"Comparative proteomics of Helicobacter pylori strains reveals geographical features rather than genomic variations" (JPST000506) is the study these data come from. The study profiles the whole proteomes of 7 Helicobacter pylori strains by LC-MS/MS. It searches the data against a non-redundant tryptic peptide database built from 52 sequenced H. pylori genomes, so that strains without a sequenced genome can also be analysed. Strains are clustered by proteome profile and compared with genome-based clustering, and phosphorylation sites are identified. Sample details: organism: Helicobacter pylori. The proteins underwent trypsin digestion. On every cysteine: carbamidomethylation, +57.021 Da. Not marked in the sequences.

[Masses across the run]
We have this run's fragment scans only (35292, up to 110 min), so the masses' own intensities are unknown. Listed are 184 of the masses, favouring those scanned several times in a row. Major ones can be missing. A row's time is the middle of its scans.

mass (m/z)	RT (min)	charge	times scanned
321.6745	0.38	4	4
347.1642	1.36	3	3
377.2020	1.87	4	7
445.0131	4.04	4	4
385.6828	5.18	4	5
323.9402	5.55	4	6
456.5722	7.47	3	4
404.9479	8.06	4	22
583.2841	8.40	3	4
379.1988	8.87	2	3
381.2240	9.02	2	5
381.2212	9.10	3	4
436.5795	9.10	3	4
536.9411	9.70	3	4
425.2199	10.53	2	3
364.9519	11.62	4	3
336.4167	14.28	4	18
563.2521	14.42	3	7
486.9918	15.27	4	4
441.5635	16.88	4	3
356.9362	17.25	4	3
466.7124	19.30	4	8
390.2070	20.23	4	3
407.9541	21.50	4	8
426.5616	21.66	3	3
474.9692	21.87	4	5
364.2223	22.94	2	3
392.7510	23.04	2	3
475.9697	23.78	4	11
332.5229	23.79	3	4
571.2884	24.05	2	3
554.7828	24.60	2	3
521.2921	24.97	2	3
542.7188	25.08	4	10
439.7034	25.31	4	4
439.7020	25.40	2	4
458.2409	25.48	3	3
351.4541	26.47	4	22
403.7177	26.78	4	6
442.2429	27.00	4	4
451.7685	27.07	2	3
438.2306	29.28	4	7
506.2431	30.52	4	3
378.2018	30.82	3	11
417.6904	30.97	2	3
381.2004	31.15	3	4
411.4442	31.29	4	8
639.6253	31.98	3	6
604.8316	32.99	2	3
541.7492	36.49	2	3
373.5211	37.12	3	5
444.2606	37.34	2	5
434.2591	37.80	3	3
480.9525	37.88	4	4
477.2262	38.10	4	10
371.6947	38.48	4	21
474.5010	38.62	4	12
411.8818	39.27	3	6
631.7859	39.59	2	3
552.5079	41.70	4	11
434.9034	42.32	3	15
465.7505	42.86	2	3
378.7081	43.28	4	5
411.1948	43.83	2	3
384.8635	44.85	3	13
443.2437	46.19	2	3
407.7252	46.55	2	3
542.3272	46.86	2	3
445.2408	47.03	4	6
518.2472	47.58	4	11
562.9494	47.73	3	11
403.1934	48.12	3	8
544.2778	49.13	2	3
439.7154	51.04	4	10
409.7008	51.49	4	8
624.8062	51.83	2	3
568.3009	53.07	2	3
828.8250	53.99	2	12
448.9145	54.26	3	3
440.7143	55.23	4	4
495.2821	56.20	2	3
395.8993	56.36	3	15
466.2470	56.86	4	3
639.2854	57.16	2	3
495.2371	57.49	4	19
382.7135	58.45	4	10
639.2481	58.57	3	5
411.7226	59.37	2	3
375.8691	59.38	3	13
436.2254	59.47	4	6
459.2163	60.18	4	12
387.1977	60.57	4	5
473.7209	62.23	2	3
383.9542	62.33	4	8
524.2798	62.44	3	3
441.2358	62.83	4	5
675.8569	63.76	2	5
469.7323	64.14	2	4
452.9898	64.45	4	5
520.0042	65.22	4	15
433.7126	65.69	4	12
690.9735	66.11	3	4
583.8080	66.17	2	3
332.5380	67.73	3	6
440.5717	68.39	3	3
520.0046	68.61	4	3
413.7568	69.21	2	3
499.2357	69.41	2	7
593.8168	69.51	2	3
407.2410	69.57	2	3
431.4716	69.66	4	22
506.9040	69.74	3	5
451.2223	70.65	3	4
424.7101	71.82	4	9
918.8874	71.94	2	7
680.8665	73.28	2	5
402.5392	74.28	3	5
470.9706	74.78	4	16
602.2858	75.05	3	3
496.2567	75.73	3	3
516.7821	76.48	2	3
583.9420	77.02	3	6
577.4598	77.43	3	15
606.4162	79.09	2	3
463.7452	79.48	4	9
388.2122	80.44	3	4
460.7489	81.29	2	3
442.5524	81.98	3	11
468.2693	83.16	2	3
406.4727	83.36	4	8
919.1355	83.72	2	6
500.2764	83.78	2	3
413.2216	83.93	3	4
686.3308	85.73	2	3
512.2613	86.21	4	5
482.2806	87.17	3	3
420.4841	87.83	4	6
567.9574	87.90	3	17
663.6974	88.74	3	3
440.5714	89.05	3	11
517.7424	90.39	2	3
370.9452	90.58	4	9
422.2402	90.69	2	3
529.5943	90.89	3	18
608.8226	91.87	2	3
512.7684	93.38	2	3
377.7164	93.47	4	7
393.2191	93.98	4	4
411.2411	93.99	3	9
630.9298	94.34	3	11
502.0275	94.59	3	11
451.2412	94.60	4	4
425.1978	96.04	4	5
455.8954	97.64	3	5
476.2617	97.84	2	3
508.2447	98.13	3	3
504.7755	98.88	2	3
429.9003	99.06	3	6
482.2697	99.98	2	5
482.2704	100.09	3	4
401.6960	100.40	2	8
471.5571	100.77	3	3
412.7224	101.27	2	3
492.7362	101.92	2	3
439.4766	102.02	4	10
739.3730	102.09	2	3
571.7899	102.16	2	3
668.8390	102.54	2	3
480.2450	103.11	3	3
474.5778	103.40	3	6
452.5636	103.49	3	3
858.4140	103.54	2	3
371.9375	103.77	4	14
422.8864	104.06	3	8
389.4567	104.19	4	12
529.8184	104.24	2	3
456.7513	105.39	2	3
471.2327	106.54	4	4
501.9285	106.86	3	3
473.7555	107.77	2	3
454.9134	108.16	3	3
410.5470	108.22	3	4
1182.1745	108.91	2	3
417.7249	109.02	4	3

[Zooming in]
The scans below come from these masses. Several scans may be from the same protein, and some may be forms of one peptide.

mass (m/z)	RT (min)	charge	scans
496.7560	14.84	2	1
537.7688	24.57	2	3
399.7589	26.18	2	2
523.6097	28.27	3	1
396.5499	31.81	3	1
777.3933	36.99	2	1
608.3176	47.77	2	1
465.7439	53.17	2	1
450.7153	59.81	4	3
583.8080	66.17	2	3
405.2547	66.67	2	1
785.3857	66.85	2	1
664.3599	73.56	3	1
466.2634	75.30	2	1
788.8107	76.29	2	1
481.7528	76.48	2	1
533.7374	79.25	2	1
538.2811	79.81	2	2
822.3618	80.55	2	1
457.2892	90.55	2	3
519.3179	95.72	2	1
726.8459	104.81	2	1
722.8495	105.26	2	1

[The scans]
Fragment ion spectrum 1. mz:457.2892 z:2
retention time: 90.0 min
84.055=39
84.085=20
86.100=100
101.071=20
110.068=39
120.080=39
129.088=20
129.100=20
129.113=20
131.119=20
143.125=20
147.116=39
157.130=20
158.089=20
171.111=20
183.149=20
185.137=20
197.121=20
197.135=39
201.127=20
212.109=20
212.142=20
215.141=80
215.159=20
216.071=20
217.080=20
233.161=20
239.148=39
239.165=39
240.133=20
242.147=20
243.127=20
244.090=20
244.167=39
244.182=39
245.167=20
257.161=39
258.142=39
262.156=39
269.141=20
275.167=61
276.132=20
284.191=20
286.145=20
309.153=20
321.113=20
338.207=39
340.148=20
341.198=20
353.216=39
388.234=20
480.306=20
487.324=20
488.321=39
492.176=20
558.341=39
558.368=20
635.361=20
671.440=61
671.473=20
Sequences that fit:
1) EIIAVIQK (0.90)
Peak annotations: [(215.14, "a2"), (275.17, "y2"), (671.44, "y6"), (147.12, "y1"), (244.17, "y4^2+"), (257.16, "y2-18"), (258.14, "y2-17"), (338.21, "b3-18"), (101.07, "Imm-Q"), (129.10, "y1-18"), (243.13, "b2"), (487.32, "y4"), (558.37, "y5")]

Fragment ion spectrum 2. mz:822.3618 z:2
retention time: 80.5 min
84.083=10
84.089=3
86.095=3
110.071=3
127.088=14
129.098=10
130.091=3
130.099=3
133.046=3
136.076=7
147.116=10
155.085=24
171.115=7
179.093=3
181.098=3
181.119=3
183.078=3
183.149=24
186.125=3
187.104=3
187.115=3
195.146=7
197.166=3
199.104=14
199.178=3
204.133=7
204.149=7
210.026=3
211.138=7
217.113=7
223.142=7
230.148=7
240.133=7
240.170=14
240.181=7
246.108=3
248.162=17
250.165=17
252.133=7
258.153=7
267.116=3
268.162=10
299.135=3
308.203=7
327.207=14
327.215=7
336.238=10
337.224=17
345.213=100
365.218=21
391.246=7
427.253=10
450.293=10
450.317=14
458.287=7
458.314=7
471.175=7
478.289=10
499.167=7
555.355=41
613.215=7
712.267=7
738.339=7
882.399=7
Sequences that fit:
1) GSGCHNVAVMYYTGK (0.90)
Peak annotations: [(84.08, "Imm-K-17"), (129.10, "y1-18"), (147.12, "y1"), (136.08, "Imm-Y"), (204.13, "y2"), (471.18, "a5"), (499.17, "b5"), (613.22, "b6"), (712.27, "b7"), (882.40, "b9"), (110.07, "Imm-H"), (130.09, "y1-17"), (186.13, "y2-18"), (187.10, "y2-17")]

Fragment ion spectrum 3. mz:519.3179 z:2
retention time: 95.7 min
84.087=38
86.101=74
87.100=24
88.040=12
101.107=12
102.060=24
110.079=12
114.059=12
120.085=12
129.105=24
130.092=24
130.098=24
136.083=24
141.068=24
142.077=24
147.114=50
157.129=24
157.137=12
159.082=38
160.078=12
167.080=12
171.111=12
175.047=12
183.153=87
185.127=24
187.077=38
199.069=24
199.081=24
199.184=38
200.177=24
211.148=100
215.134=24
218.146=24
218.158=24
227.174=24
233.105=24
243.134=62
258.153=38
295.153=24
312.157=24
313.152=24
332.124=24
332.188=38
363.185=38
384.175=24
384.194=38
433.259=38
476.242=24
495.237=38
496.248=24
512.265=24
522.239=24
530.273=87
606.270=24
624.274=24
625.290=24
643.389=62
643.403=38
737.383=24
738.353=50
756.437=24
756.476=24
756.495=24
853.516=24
Sequences that fit:
1) IAPLLPTNAK (0.99)
Peak annotations: [(530.27, "y5"), (643.39, "y6"), (147.11, "y1"), (332.19, "y3"), (129.11, "y1-18"), (185.13, "b2"), (218.15, "y2"), (512.27, "y5-18"), (756.48, "y7"), (853.52, "y8"), (101.11, "Imm-K"), (157.14, "a2")]

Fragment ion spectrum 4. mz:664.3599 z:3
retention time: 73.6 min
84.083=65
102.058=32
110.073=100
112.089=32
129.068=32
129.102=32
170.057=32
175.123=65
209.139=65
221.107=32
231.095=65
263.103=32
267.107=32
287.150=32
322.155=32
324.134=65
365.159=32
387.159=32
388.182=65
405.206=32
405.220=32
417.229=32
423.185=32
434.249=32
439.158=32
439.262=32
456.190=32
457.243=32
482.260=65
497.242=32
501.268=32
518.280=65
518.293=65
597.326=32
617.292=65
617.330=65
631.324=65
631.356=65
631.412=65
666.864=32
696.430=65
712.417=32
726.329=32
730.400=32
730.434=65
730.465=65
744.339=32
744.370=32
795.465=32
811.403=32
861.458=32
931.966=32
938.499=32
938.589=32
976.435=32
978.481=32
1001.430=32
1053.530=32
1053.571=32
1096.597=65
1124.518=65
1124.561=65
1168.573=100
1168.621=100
Sequences that fit:
1) KGDRPAVVN(+0.98)GEHVIITER (0.98)
Peak annotations: [(110.07, "Imm-H"), (1168.57, "y10"), (175.12, "y1"), (388.18, "y3-17"), (482.26, "internal PAVVN(+0.98)"), (518.28, "y9-18^2+"), (518.29, "y4"), (631.32, "b12^2+"), (631.36, "y5"), (730.43, "y6"), (1124.56, "b11"), (112.09, "Imm-R-17"), (405.21, "y3"), (434.25, "y7^2+"), (439.16, "internal N(+0.98)GEH"), (457.24, "b4"), (501.27, "y4-17"), (712.42, "y6-18"), (931.97, "y17^2+"), (938.50, "b9"), (978.48, "b10-17"), (1053.57, "y9")]

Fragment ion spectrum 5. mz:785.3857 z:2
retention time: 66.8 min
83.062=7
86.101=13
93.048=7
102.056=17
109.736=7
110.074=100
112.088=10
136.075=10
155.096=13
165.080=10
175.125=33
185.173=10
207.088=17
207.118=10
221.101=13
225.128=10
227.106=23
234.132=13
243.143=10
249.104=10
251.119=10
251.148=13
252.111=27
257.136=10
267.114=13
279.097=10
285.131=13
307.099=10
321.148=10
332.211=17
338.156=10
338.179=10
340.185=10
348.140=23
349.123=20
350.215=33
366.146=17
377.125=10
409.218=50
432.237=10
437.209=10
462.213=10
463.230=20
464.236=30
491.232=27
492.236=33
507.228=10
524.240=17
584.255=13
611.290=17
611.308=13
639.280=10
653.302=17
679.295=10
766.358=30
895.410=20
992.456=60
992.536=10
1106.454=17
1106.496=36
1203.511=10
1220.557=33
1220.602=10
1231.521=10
Sequences that fit:
1) VLHNNPELEDAYR (0.99)
Peak annotations: [(110.07, "Imm-H"), (992.46, "y8"), (409.22, "y3"), (1106.50, "y9"), (350.22, "b3"), (1220.56, "y10"), (766.36, "y6"), (252.11, "internal HN"), (895.41, "y7"), (102.06, "Imm-E"), (332.21, "b3-18"), (366.15, "internal HNN"), (524.24, "y4"), (653.30, "y5"), (251.15, "internal LH"), (584.26, "internal PELED"), (112.09, "Imm-R-17"), (136.08, "Imm-Y"), (321.15, "y2-17"), (338.18, "y2"), (340.19, "internal PEL"), (507.23, "y4-17"), (679.30, "y11^2+"), (1203.51, "y10-17")]

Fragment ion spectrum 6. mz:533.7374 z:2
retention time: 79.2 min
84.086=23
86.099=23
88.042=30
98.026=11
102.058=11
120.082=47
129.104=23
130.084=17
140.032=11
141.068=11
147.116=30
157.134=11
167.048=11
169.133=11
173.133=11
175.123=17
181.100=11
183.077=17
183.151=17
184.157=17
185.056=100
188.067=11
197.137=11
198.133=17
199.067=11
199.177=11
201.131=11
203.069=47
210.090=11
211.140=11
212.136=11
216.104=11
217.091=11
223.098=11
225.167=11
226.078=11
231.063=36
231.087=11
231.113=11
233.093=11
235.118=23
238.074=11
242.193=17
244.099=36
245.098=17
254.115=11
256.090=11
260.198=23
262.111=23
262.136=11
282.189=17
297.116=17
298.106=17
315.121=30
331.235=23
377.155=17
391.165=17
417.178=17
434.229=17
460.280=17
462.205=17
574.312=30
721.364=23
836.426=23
Sequences that fit:
1) DDDFNEALK (0.99)
Peak annotations: [(120.08, "Imm-F"), (203.07, "a2"), (231.06, "b2"), (88.04, "a1"), (147.12, "y1"), (574.31, "y5"), (86.10, "Imm-L/I"), (129.10, "y1-18"), (260.20, "y2"), (331.24, "y3"), (836.43, "y7"), (130.08, "y1-17"), (391.17, "internal FNE"), (460.28, "y4"), (462.21, "internal FNEA"), (102.06, "Imm-E")]

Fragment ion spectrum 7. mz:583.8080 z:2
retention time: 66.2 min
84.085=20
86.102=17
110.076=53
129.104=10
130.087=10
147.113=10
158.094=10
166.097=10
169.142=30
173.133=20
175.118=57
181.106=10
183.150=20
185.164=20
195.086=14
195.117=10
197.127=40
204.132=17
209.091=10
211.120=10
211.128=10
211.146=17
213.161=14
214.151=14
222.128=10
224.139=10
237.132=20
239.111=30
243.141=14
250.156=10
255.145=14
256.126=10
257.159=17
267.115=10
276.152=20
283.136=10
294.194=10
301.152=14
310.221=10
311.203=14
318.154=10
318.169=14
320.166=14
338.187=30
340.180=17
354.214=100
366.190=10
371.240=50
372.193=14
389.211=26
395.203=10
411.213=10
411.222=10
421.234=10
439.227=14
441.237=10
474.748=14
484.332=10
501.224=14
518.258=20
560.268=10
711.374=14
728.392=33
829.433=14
Sequences that fit:
1) TVHTPIEANGK (0.99)
Peak annotations: [(728.39, "y7"), (338.19, "b3"), (389.21, "y4"), (173.13, "a2"), (518.26, "y5"), (204.13, "y2"), (340.18, "internal PIE"), (301.15, "y3-17"), (318.17, "y3"), (320.17, "b3-18"), (372.19, "y4-17"), (439.23, "b4"), (474.75, "y9-18^2+"), (501.22, "y5-17"), (711.37, "y7-17"), (829.43, "y8"), (129.10, "y1-18"), (130.09, "y1-17"), (147.11, "y1"), (411.22, "internal PIEA"), (441.24, "internal TPIE")]

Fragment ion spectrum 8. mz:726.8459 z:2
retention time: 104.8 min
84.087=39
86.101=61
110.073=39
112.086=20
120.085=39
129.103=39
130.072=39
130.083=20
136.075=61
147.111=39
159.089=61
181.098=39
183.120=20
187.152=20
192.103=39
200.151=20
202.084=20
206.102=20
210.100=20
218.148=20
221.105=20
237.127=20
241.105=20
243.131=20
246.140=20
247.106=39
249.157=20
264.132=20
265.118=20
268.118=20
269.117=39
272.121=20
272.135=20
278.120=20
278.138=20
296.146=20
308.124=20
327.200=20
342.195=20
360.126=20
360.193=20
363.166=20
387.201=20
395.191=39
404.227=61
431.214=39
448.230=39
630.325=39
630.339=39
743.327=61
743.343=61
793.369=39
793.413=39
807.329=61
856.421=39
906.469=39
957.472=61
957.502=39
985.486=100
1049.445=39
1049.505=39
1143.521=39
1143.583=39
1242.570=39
Sequences that fit:
1) QYRPM(+15.99)DIEWAK (0.99)
Peak annotations: [(136.08, "Imm-Y"), (159.09, "Imm-W"), (404.23, "y3"), (743.34, "y6-18"), (807.33, "b6"), (129.10, "y1-18"), (147.11, "y1"), (431.21, "b3-17"), (448.23, "b3"), (856.42, "b7-64"), (1049.45, "b8"), (1143.58, "y9-18"), (1242.57, "b10-64"), (112.09, "Imm-R-17"), (130.08, "y1-17"), (218.15, "y2"), (264.13, "a2"), (387.20, "y3-17")]

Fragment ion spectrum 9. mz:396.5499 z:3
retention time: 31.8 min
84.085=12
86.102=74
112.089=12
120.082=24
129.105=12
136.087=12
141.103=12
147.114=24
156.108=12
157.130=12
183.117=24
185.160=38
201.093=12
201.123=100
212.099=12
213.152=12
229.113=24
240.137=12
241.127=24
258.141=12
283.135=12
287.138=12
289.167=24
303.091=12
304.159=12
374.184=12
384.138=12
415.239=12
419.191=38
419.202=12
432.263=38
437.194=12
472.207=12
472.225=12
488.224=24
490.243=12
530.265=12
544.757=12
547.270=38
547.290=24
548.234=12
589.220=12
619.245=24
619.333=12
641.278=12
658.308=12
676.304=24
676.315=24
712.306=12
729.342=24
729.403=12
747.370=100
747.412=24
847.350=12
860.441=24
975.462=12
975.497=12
Sequences that fit:
1) VIDIAEDREK (0.99)
Peak annotations: [(747.37, "y6"), (185.16, "a2"), (432.26, "y3"), (147.11, "y1"), (488.22, "y8^2+"), (547.29, "y4"), (676.32, "y5"), (729.34, "y6-18"), (860.44, "y7"), (112.09, "Imm-R-17"), (213.15, "b2"), (258.14, "y2-18"), (374.18, "y6^2+"), (415.24, "y3-17"), (472.21, "internal AEDR"), (530.27, "y4-17"), (658.31, "y5-18"), (975.46, "y8")]

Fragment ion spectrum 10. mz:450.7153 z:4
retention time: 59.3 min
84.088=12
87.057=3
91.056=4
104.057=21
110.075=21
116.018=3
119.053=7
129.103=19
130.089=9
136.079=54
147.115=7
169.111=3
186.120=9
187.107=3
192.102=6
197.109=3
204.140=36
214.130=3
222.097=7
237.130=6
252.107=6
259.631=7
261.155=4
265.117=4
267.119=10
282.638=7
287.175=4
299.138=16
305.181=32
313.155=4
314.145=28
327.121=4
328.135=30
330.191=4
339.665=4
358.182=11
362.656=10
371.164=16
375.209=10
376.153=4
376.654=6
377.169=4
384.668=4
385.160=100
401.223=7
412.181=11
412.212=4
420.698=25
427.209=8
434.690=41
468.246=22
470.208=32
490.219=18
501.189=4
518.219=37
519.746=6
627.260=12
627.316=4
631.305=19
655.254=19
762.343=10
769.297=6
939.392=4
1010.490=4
Sequences that fit:
1) RGSGCHNVAVMYYTGK (0.99)
Peak annotations: [(385.16, "b7^2+"), (434.69, "b8^2+"), (518.22, "b5"), (204.14, "y2"), (305.18, "y3"), (470.21, "b9^2+"), (328.14, "b6^2+"), (468.25, "y4"), (129.10, "y1-18"), (631.31, "y5"), (655.25, "b6"), (490.22, "a5"), (358.18, "b4"), (762.34, "y6"), (130.09, "y1-17"), (186.12, "y2-18"), (147.12, "y1"), (401.22, "internal VAVM"), (252.11, "internal HN"), (376.65, "b7-17^2+"), (519.75, "b10^2+"), (769.30, "b7"), (265.12, "internal YT"), (287.18, "y3-18"), (330.19, "a4"), (376.15, "b7-18^2+"), (501.19, "b5-17"), (939.39, "b9"), (87.06, "Imm-N"), (187.11, "y2-17"), (197.11, "b2-17"), (214.13, "b2")]

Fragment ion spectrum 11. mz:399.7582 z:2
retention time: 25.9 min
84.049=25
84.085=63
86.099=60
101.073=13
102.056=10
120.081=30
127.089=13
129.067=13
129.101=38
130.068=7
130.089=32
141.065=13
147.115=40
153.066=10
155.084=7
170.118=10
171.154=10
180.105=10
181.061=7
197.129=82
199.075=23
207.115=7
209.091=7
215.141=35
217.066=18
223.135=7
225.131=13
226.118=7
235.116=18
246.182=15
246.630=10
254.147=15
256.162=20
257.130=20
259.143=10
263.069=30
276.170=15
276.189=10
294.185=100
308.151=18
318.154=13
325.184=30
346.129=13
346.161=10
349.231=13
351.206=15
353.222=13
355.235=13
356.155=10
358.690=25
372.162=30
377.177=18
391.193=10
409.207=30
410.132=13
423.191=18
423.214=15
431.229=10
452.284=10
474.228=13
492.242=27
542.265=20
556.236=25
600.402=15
Sequences that fit:
1) TPGVVVVK (0.90)
Peak annotations: [(147.12, "y1"), (129.10, "y1-18"), (130.09, "y1-17"), (246.18, "y2"), (600.40, "y6"), (349.23, "y7^2+")]

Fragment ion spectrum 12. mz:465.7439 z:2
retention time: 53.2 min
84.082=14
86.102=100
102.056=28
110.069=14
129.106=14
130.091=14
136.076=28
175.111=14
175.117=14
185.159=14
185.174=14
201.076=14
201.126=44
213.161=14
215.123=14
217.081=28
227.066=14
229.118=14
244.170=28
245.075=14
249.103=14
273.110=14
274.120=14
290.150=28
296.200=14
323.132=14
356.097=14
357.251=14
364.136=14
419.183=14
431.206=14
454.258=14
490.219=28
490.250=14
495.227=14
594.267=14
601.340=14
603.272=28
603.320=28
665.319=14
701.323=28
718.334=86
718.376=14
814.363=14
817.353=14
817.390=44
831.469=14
Sequences that fit:
1) VIDIAEDR (0.99)
Peak annotations: [(718.33, "y6"), (102.06, "Imm-E"), (290.15, "y2"), (490.22, "y4"), (603.32, "y5"), (701.32, "y6-17"), (175.12, "y1"), (185.16, "a2"), (213.16, "b2"), (273.11, "y2-17"), (419.18, "y3"), (814.36, "y7-17")]

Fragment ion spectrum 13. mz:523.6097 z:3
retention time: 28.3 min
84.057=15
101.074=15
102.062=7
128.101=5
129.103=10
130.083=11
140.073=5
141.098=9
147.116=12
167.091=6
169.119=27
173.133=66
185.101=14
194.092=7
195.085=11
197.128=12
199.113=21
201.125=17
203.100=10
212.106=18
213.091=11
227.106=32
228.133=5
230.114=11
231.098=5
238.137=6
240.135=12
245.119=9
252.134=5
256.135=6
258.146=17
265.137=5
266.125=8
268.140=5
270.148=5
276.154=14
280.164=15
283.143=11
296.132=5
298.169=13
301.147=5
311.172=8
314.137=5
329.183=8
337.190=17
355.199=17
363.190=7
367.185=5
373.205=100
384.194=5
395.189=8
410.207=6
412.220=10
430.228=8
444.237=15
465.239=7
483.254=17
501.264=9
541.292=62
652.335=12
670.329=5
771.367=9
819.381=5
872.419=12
Sequences that fit:
1) TVQTAPVTTEPAPEK (0.99)
Peak annotations: [(373.21, "y3"), (173.13, "a2"), (541.29, "y5"), (227.11, "internal EP"), (212.11, "internal QT-18"), (258.15, "y2-18"), (355.20, "y3-18"), (201.13, "b2"), (483.25, "b5-18"), (280.16, "internal PVT-18"), (444.24, "y4"), (276.15, "y2"), (298.17, "internal PVT"), (872.42, "y8"), (197.13, "internal PV"), (652.34, "y6-18"), (147.12, "y1"), (283.14, "internal QTA-18"), (130.08, "y1-17"), (230.11, "internal QT"), (129.10, "y1-18"), (412.22, "b4-18"), (203.10, "internal TT"), (501.26, "b5"), (771.37, "y7"), (329.18, "b3"), (430.23, "b4"), (311.17, "b3-18"), (395.19, "internal EPAP"), (228.13, "internal VQ"), (270.15, "internal TAP"), (670.33, "y6"), (252.13, "internal TAP-18"), (301.15, "internal QTA"), (231.10, "internal TE")]

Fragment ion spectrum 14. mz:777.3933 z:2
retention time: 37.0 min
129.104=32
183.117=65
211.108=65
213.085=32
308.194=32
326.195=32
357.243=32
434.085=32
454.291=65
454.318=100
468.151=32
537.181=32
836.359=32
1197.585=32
Sequences that fit:
1) EVQPDSNASATPPIK (0.60)
2) other (0.40)
Peak annotations: [(211.11, "b2-18"), (454.29, "y4"), (129.10, "y1-18"), (308.19, "internal PPI"), (357.24, "y3"), (1197.59, "b12")]

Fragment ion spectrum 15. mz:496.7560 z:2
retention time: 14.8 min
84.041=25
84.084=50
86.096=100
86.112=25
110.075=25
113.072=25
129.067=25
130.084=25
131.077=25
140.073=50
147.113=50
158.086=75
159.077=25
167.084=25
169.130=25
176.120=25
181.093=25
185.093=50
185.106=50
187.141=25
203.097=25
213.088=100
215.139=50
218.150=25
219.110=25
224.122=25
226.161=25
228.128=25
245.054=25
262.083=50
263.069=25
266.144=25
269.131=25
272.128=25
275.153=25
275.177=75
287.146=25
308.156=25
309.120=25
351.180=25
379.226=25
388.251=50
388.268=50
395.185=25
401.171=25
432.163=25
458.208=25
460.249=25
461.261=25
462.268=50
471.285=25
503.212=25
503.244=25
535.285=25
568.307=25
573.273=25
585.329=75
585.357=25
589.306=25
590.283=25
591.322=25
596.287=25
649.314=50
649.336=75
Sequences that fit:
1) ETINM(+15.99)IGAK (0.99)
Peak annotations: [(86.10, "Imm-L/I"), (213.09, "b2-18"), (275.18, "y3"), (585.33, "y6-64"), (649.34, "y6"), (84.08, "Imm-K-17"), (147.11, "y1"), (388.25, "y4"), (130.08, "y1-17"), (203.10, "a2"), (218.15, "y2"), (458.21, "b4"), (535.29, "y5")]

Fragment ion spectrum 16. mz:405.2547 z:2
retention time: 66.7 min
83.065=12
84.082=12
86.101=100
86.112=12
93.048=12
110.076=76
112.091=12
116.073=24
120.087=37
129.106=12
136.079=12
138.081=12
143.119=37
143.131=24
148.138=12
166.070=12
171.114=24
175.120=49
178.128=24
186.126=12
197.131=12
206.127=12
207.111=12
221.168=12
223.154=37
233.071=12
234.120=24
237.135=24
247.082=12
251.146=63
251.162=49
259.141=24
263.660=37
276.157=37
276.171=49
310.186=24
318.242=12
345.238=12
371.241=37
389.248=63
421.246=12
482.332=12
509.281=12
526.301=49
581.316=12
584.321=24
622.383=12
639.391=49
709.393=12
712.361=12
Sequences that fit:
1) GLLHLTR (0.99)
Peak annotations: [(389.25, "y3"), (175.12, "y1"), (276.17, "y2"), (526.30, "y4"), (639.39, "y5"), (143.12, "a2"), (263.66, "y4^2+"), (371.24, "y3-18"), (171.11, "b2"), (259.14, "y2-17"), (421.25, "b4"), (509.28, "y4-17"), (622.38, "y5-17")]

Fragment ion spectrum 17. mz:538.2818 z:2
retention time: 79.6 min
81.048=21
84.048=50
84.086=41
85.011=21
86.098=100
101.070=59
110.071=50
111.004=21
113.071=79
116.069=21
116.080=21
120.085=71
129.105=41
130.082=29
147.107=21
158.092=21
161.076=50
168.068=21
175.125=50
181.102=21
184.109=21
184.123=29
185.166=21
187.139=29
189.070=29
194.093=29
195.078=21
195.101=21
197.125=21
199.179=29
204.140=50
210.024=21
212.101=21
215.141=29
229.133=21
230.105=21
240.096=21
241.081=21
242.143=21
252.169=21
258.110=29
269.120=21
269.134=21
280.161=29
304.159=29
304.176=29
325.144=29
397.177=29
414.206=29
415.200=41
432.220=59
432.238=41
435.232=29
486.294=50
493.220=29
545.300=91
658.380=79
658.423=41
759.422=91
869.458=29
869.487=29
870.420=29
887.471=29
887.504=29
Sequences that fit:
1) GMQTIIQER (0.99)
Peak annotations: [(86.10, "Imm-L/I"), (545.30, "y4"), (759.42, "y6"), (658.38, "y5"), (101.07, "Imm-Q"), (432.22, "y3"), (161.08, "a2"), (175.13, "y1"), (415.20, "y3-17"), (189.07, "b2"), (304.16, "y2"), (414.21, "y3-18"), (435.23, "y7-18^2+"), (869.49, "y7-18"), (887.50, "y7"), (158.09, "y1-17")]

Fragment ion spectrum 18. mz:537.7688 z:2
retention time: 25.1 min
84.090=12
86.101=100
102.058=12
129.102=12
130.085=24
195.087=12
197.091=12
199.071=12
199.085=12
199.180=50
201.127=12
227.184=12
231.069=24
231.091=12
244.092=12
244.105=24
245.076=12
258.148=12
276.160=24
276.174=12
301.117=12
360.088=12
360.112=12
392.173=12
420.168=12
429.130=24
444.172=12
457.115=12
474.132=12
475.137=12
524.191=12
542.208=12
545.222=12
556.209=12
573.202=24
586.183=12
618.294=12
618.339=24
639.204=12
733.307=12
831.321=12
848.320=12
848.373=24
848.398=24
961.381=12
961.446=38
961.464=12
Sequences that fit:
1) ILDDENVEK (0.99)
Peak annotations: [(199.18, "a2"), (961.45, "y8"), (130.09, "y1-17"), (276.16, "y2"), (848.37, "y7"), (102.06, "Imm-E"), (129.10, "y1-18"), (227.18, "b2"), (258.15, "y2-18"), (618.29, "y5"), (733.31, "y6"), (831.32, "y7-17")]

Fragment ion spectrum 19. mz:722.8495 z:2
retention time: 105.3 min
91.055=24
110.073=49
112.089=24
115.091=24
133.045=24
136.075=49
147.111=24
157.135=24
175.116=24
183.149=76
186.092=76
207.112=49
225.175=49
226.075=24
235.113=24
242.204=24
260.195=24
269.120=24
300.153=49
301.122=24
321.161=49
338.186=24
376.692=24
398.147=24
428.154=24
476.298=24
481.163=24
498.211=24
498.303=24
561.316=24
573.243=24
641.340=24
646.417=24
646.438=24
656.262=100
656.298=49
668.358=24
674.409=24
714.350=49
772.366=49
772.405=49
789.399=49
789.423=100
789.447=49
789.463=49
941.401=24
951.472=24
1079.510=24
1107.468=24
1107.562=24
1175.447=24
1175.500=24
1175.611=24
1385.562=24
Sequences that fit:
1) RLAYGIDASCYR (0.99)
Peak annotations: [(789.42, "b7"), (136.08, "Imm-Y"), (300.15, "internal IDA"), (321.16, "y2-17"), (656.30, "y5"), (714.35, "precursor-17^2+"), (772.41, "b7-17"), (112.09, "Imm-R-17"), (133.05, "Imm-C(cam)"), (175.12, "y1"), (242.20, "a2"), (338.19, "y2"), (498.21, "y3"), (561.32, "b5"), (674.41, "b6"), (941.40, "y8"), (1107.56, "b10"), (1175.50, "y10")]

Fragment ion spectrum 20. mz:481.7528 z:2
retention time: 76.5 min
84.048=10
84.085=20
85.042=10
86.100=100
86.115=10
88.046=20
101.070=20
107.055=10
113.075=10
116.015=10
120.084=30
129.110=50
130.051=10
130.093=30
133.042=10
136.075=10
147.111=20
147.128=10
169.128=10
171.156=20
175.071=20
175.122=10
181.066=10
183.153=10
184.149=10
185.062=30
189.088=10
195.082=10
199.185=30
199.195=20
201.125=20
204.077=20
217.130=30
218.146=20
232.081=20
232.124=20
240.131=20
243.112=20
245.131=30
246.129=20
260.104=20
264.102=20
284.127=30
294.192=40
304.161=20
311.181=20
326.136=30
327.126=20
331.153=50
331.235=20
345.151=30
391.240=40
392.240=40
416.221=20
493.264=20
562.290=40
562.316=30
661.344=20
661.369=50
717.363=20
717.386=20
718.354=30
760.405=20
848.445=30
Sequences that fit:
1) DSVVCALAK (0.99)
Peak annotations: [(661.37, "y6"), (562.29, "y5"), (185.06, "b2-18"), (284.13, "b3-18"), (147.11, "y1"), (175.07, "a2"), (201.13, "y2-17"), (218.15, "y2"), (331.24, "y3"), (760.41, "y7"), (133.04, "Imm-C(cam)")]

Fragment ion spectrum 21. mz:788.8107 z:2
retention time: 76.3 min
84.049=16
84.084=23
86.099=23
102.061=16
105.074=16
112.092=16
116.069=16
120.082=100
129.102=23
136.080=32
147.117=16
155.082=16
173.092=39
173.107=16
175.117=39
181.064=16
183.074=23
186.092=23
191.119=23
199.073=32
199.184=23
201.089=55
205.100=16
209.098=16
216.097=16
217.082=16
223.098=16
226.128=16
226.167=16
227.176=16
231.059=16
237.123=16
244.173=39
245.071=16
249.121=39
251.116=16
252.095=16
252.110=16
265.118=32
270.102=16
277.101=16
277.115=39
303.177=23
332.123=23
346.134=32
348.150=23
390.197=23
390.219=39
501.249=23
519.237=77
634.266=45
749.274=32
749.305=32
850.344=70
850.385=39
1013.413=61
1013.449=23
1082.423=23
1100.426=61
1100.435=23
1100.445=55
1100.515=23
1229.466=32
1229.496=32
Sequences that fit:
1) EAFESYTDDESQR (0.99)
Peak annotations: [(120.08, "Imm-F"), (519.24, "y4"), (850.34, "y7"), (1013.41, "y8"), (201.09, "b2"), (1100.45, "y9"), (634.27, "y5"), (173.09, "a2"), (175.12, "y1"), (249.12, "internal FE-28"), (277.12, "internal FE"), (390.22, "y3"), (199.07, "internal ES-18"), (265.12, "internal YT"), (749.31, "y6"), (1229.50, "y10"), (183.07, "b2-18"), (303.18, "y2"), (348.15, "b3"), (501.25, "y4-18"), (1082.42, "y9-18"), (216.10, "internal SQ"), (217.08, "internal ES"), (231.06, "internal DD"), (237.12, "internal YT-28"), (245.07, "internal DE")]

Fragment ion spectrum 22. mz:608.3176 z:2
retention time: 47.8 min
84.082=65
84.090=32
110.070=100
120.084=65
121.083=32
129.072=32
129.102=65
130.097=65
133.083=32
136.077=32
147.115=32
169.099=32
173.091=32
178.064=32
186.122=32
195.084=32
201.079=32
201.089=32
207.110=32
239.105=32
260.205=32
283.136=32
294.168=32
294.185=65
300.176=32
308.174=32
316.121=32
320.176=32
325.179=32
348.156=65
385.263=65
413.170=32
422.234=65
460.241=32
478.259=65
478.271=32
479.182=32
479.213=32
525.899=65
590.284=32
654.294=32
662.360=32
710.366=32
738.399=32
Sequences that fit:
1) KGNIGHMPSFK (0.99)
Peak annotations: [(110.07, "Imm-H"), (84.08, "Imm-K-17"), (120.08, "Imm-F"), (129.10, "y1-18"), (294.19, "y2"), (147.12, "y1"), (169.10, "b2-17"), (186.12, "b2"), (283.14, "b3-17"), (300.18, "b3"), (308.17, "internal IGH"), (460.24, "y4-18"), (478.27, "y4"), (590.28, "b6-17"), (738.40, "b7")]

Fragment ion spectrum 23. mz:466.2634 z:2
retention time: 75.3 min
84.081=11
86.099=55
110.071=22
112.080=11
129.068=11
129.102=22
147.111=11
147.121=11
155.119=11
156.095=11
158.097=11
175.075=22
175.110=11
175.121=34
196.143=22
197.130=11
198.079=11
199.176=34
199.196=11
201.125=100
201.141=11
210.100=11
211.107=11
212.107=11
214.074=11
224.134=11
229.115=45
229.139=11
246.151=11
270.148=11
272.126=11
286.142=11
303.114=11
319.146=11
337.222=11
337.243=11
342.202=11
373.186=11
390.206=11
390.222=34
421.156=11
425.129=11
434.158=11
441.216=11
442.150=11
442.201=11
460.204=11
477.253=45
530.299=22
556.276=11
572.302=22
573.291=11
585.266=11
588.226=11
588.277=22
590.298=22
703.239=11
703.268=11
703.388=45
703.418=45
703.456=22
Sequences that fit:
1) DILLSSGAR (0.99)
Peak annotations: [(201.13, "a2"), (86.10, "Imm-L/I"), (229.12, "b2"), (477.25, "y5"), (703.42, "y7"), (175.12, "y1"), (175.08, "internal SS"), (572.30, "y6-18"), (129.07, "internal GA"), (158.10, "y1-17"), (211.11, "b2-18"), (246.15, "y2"), (286.14, "y3-17"), (342.20, "b3"), (373.19, "y4-17"), (390.21, "y4"), (460.20, "y5-17"), (573.29, "y6-17")]

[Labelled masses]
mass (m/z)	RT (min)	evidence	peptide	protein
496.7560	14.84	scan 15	ETINM(+15.99)IGAK	D-3-phosphoglycerate dehydrogenase (A0A2A6UXH4)
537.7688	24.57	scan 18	ILDDENVEK	MlaD family protein (A0AAW8XDN6)
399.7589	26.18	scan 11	TPGVVVVK	Lipoprotein (A0AB74KNG1)
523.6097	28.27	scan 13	TVQTAPVTTEPAPEK	Outer membrane protein Omp18 (A0A2T6R3Y4)
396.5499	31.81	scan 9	VIDIAEDREK	carB
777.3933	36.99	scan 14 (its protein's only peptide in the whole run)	EVQPDSNASATPPIK (uncertain)	Flagellar protein (A0AAW8XDM2), if the peptide is right (rests on one peptide)
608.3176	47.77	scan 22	KGNIGHMPSFK	ccoP
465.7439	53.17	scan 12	VIDIAEDR	carB
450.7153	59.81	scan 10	RGSGCHNVAVMYYTGK	hcpD
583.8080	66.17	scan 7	TVHTPIEANGK	ureA
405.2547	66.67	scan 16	GLLHLTR	NAD(P)-dependent oxidoreductase (A0AAC8SAK0)
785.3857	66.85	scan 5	VLHNNPELEDAYR	frdA
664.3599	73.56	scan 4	KGDRPAVVN(+0.98)GEHVIITER	frdA
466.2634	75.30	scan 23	DILLSSGAR	selA
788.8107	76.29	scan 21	EAFESYTDDESQR	DUF262 domain-containing protein (A0A4Y4XGR3)
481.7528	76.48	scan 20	DSVVCALAK	Cytosine-specific methyltransferase (A0A1Q9J9J9)
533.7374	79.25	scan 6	DDDFNEALK	thrC
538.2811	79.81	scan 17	GMQTIIQER	Arginase (A0A6F8E8G8)
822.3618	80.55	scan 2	GSGCHNVAVMYYTGK	hcpD
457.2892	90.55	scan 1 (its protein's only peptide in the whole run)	EIIAVIQK	minE (rests on one peptide)
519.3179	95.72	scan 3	IAPLLPTNAK	Uncharacterized protein (A0A438ZKY1)
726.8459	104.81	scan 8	QYRPM(+15.99)DIEWAK	ppsA
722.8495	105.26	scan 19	RLAYGIDASCYR	D-lactate dehydrogenase (cytochrome) (A0A4Y4XJH9)

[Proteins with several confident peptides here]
- Scans 2 and 10: 2 peptides of Putative beta-lactamase HcpD (hcpD, O24968). These scans cover residues 239-254 of its 306 residues.
- Scans 4 and 5: 2 peptides of Fumarate reductase flavoprotein subunit (frdA, Q9ZMP0). These scans cover residues 112-129 and 537-549 of its 714 residues.
- Scans 9 and 12: 2 peptides of Carbamoyl phosphate synthase large chain (carB, Q9ZKT2). These scans cover residues 667-676 of its 1085 residues.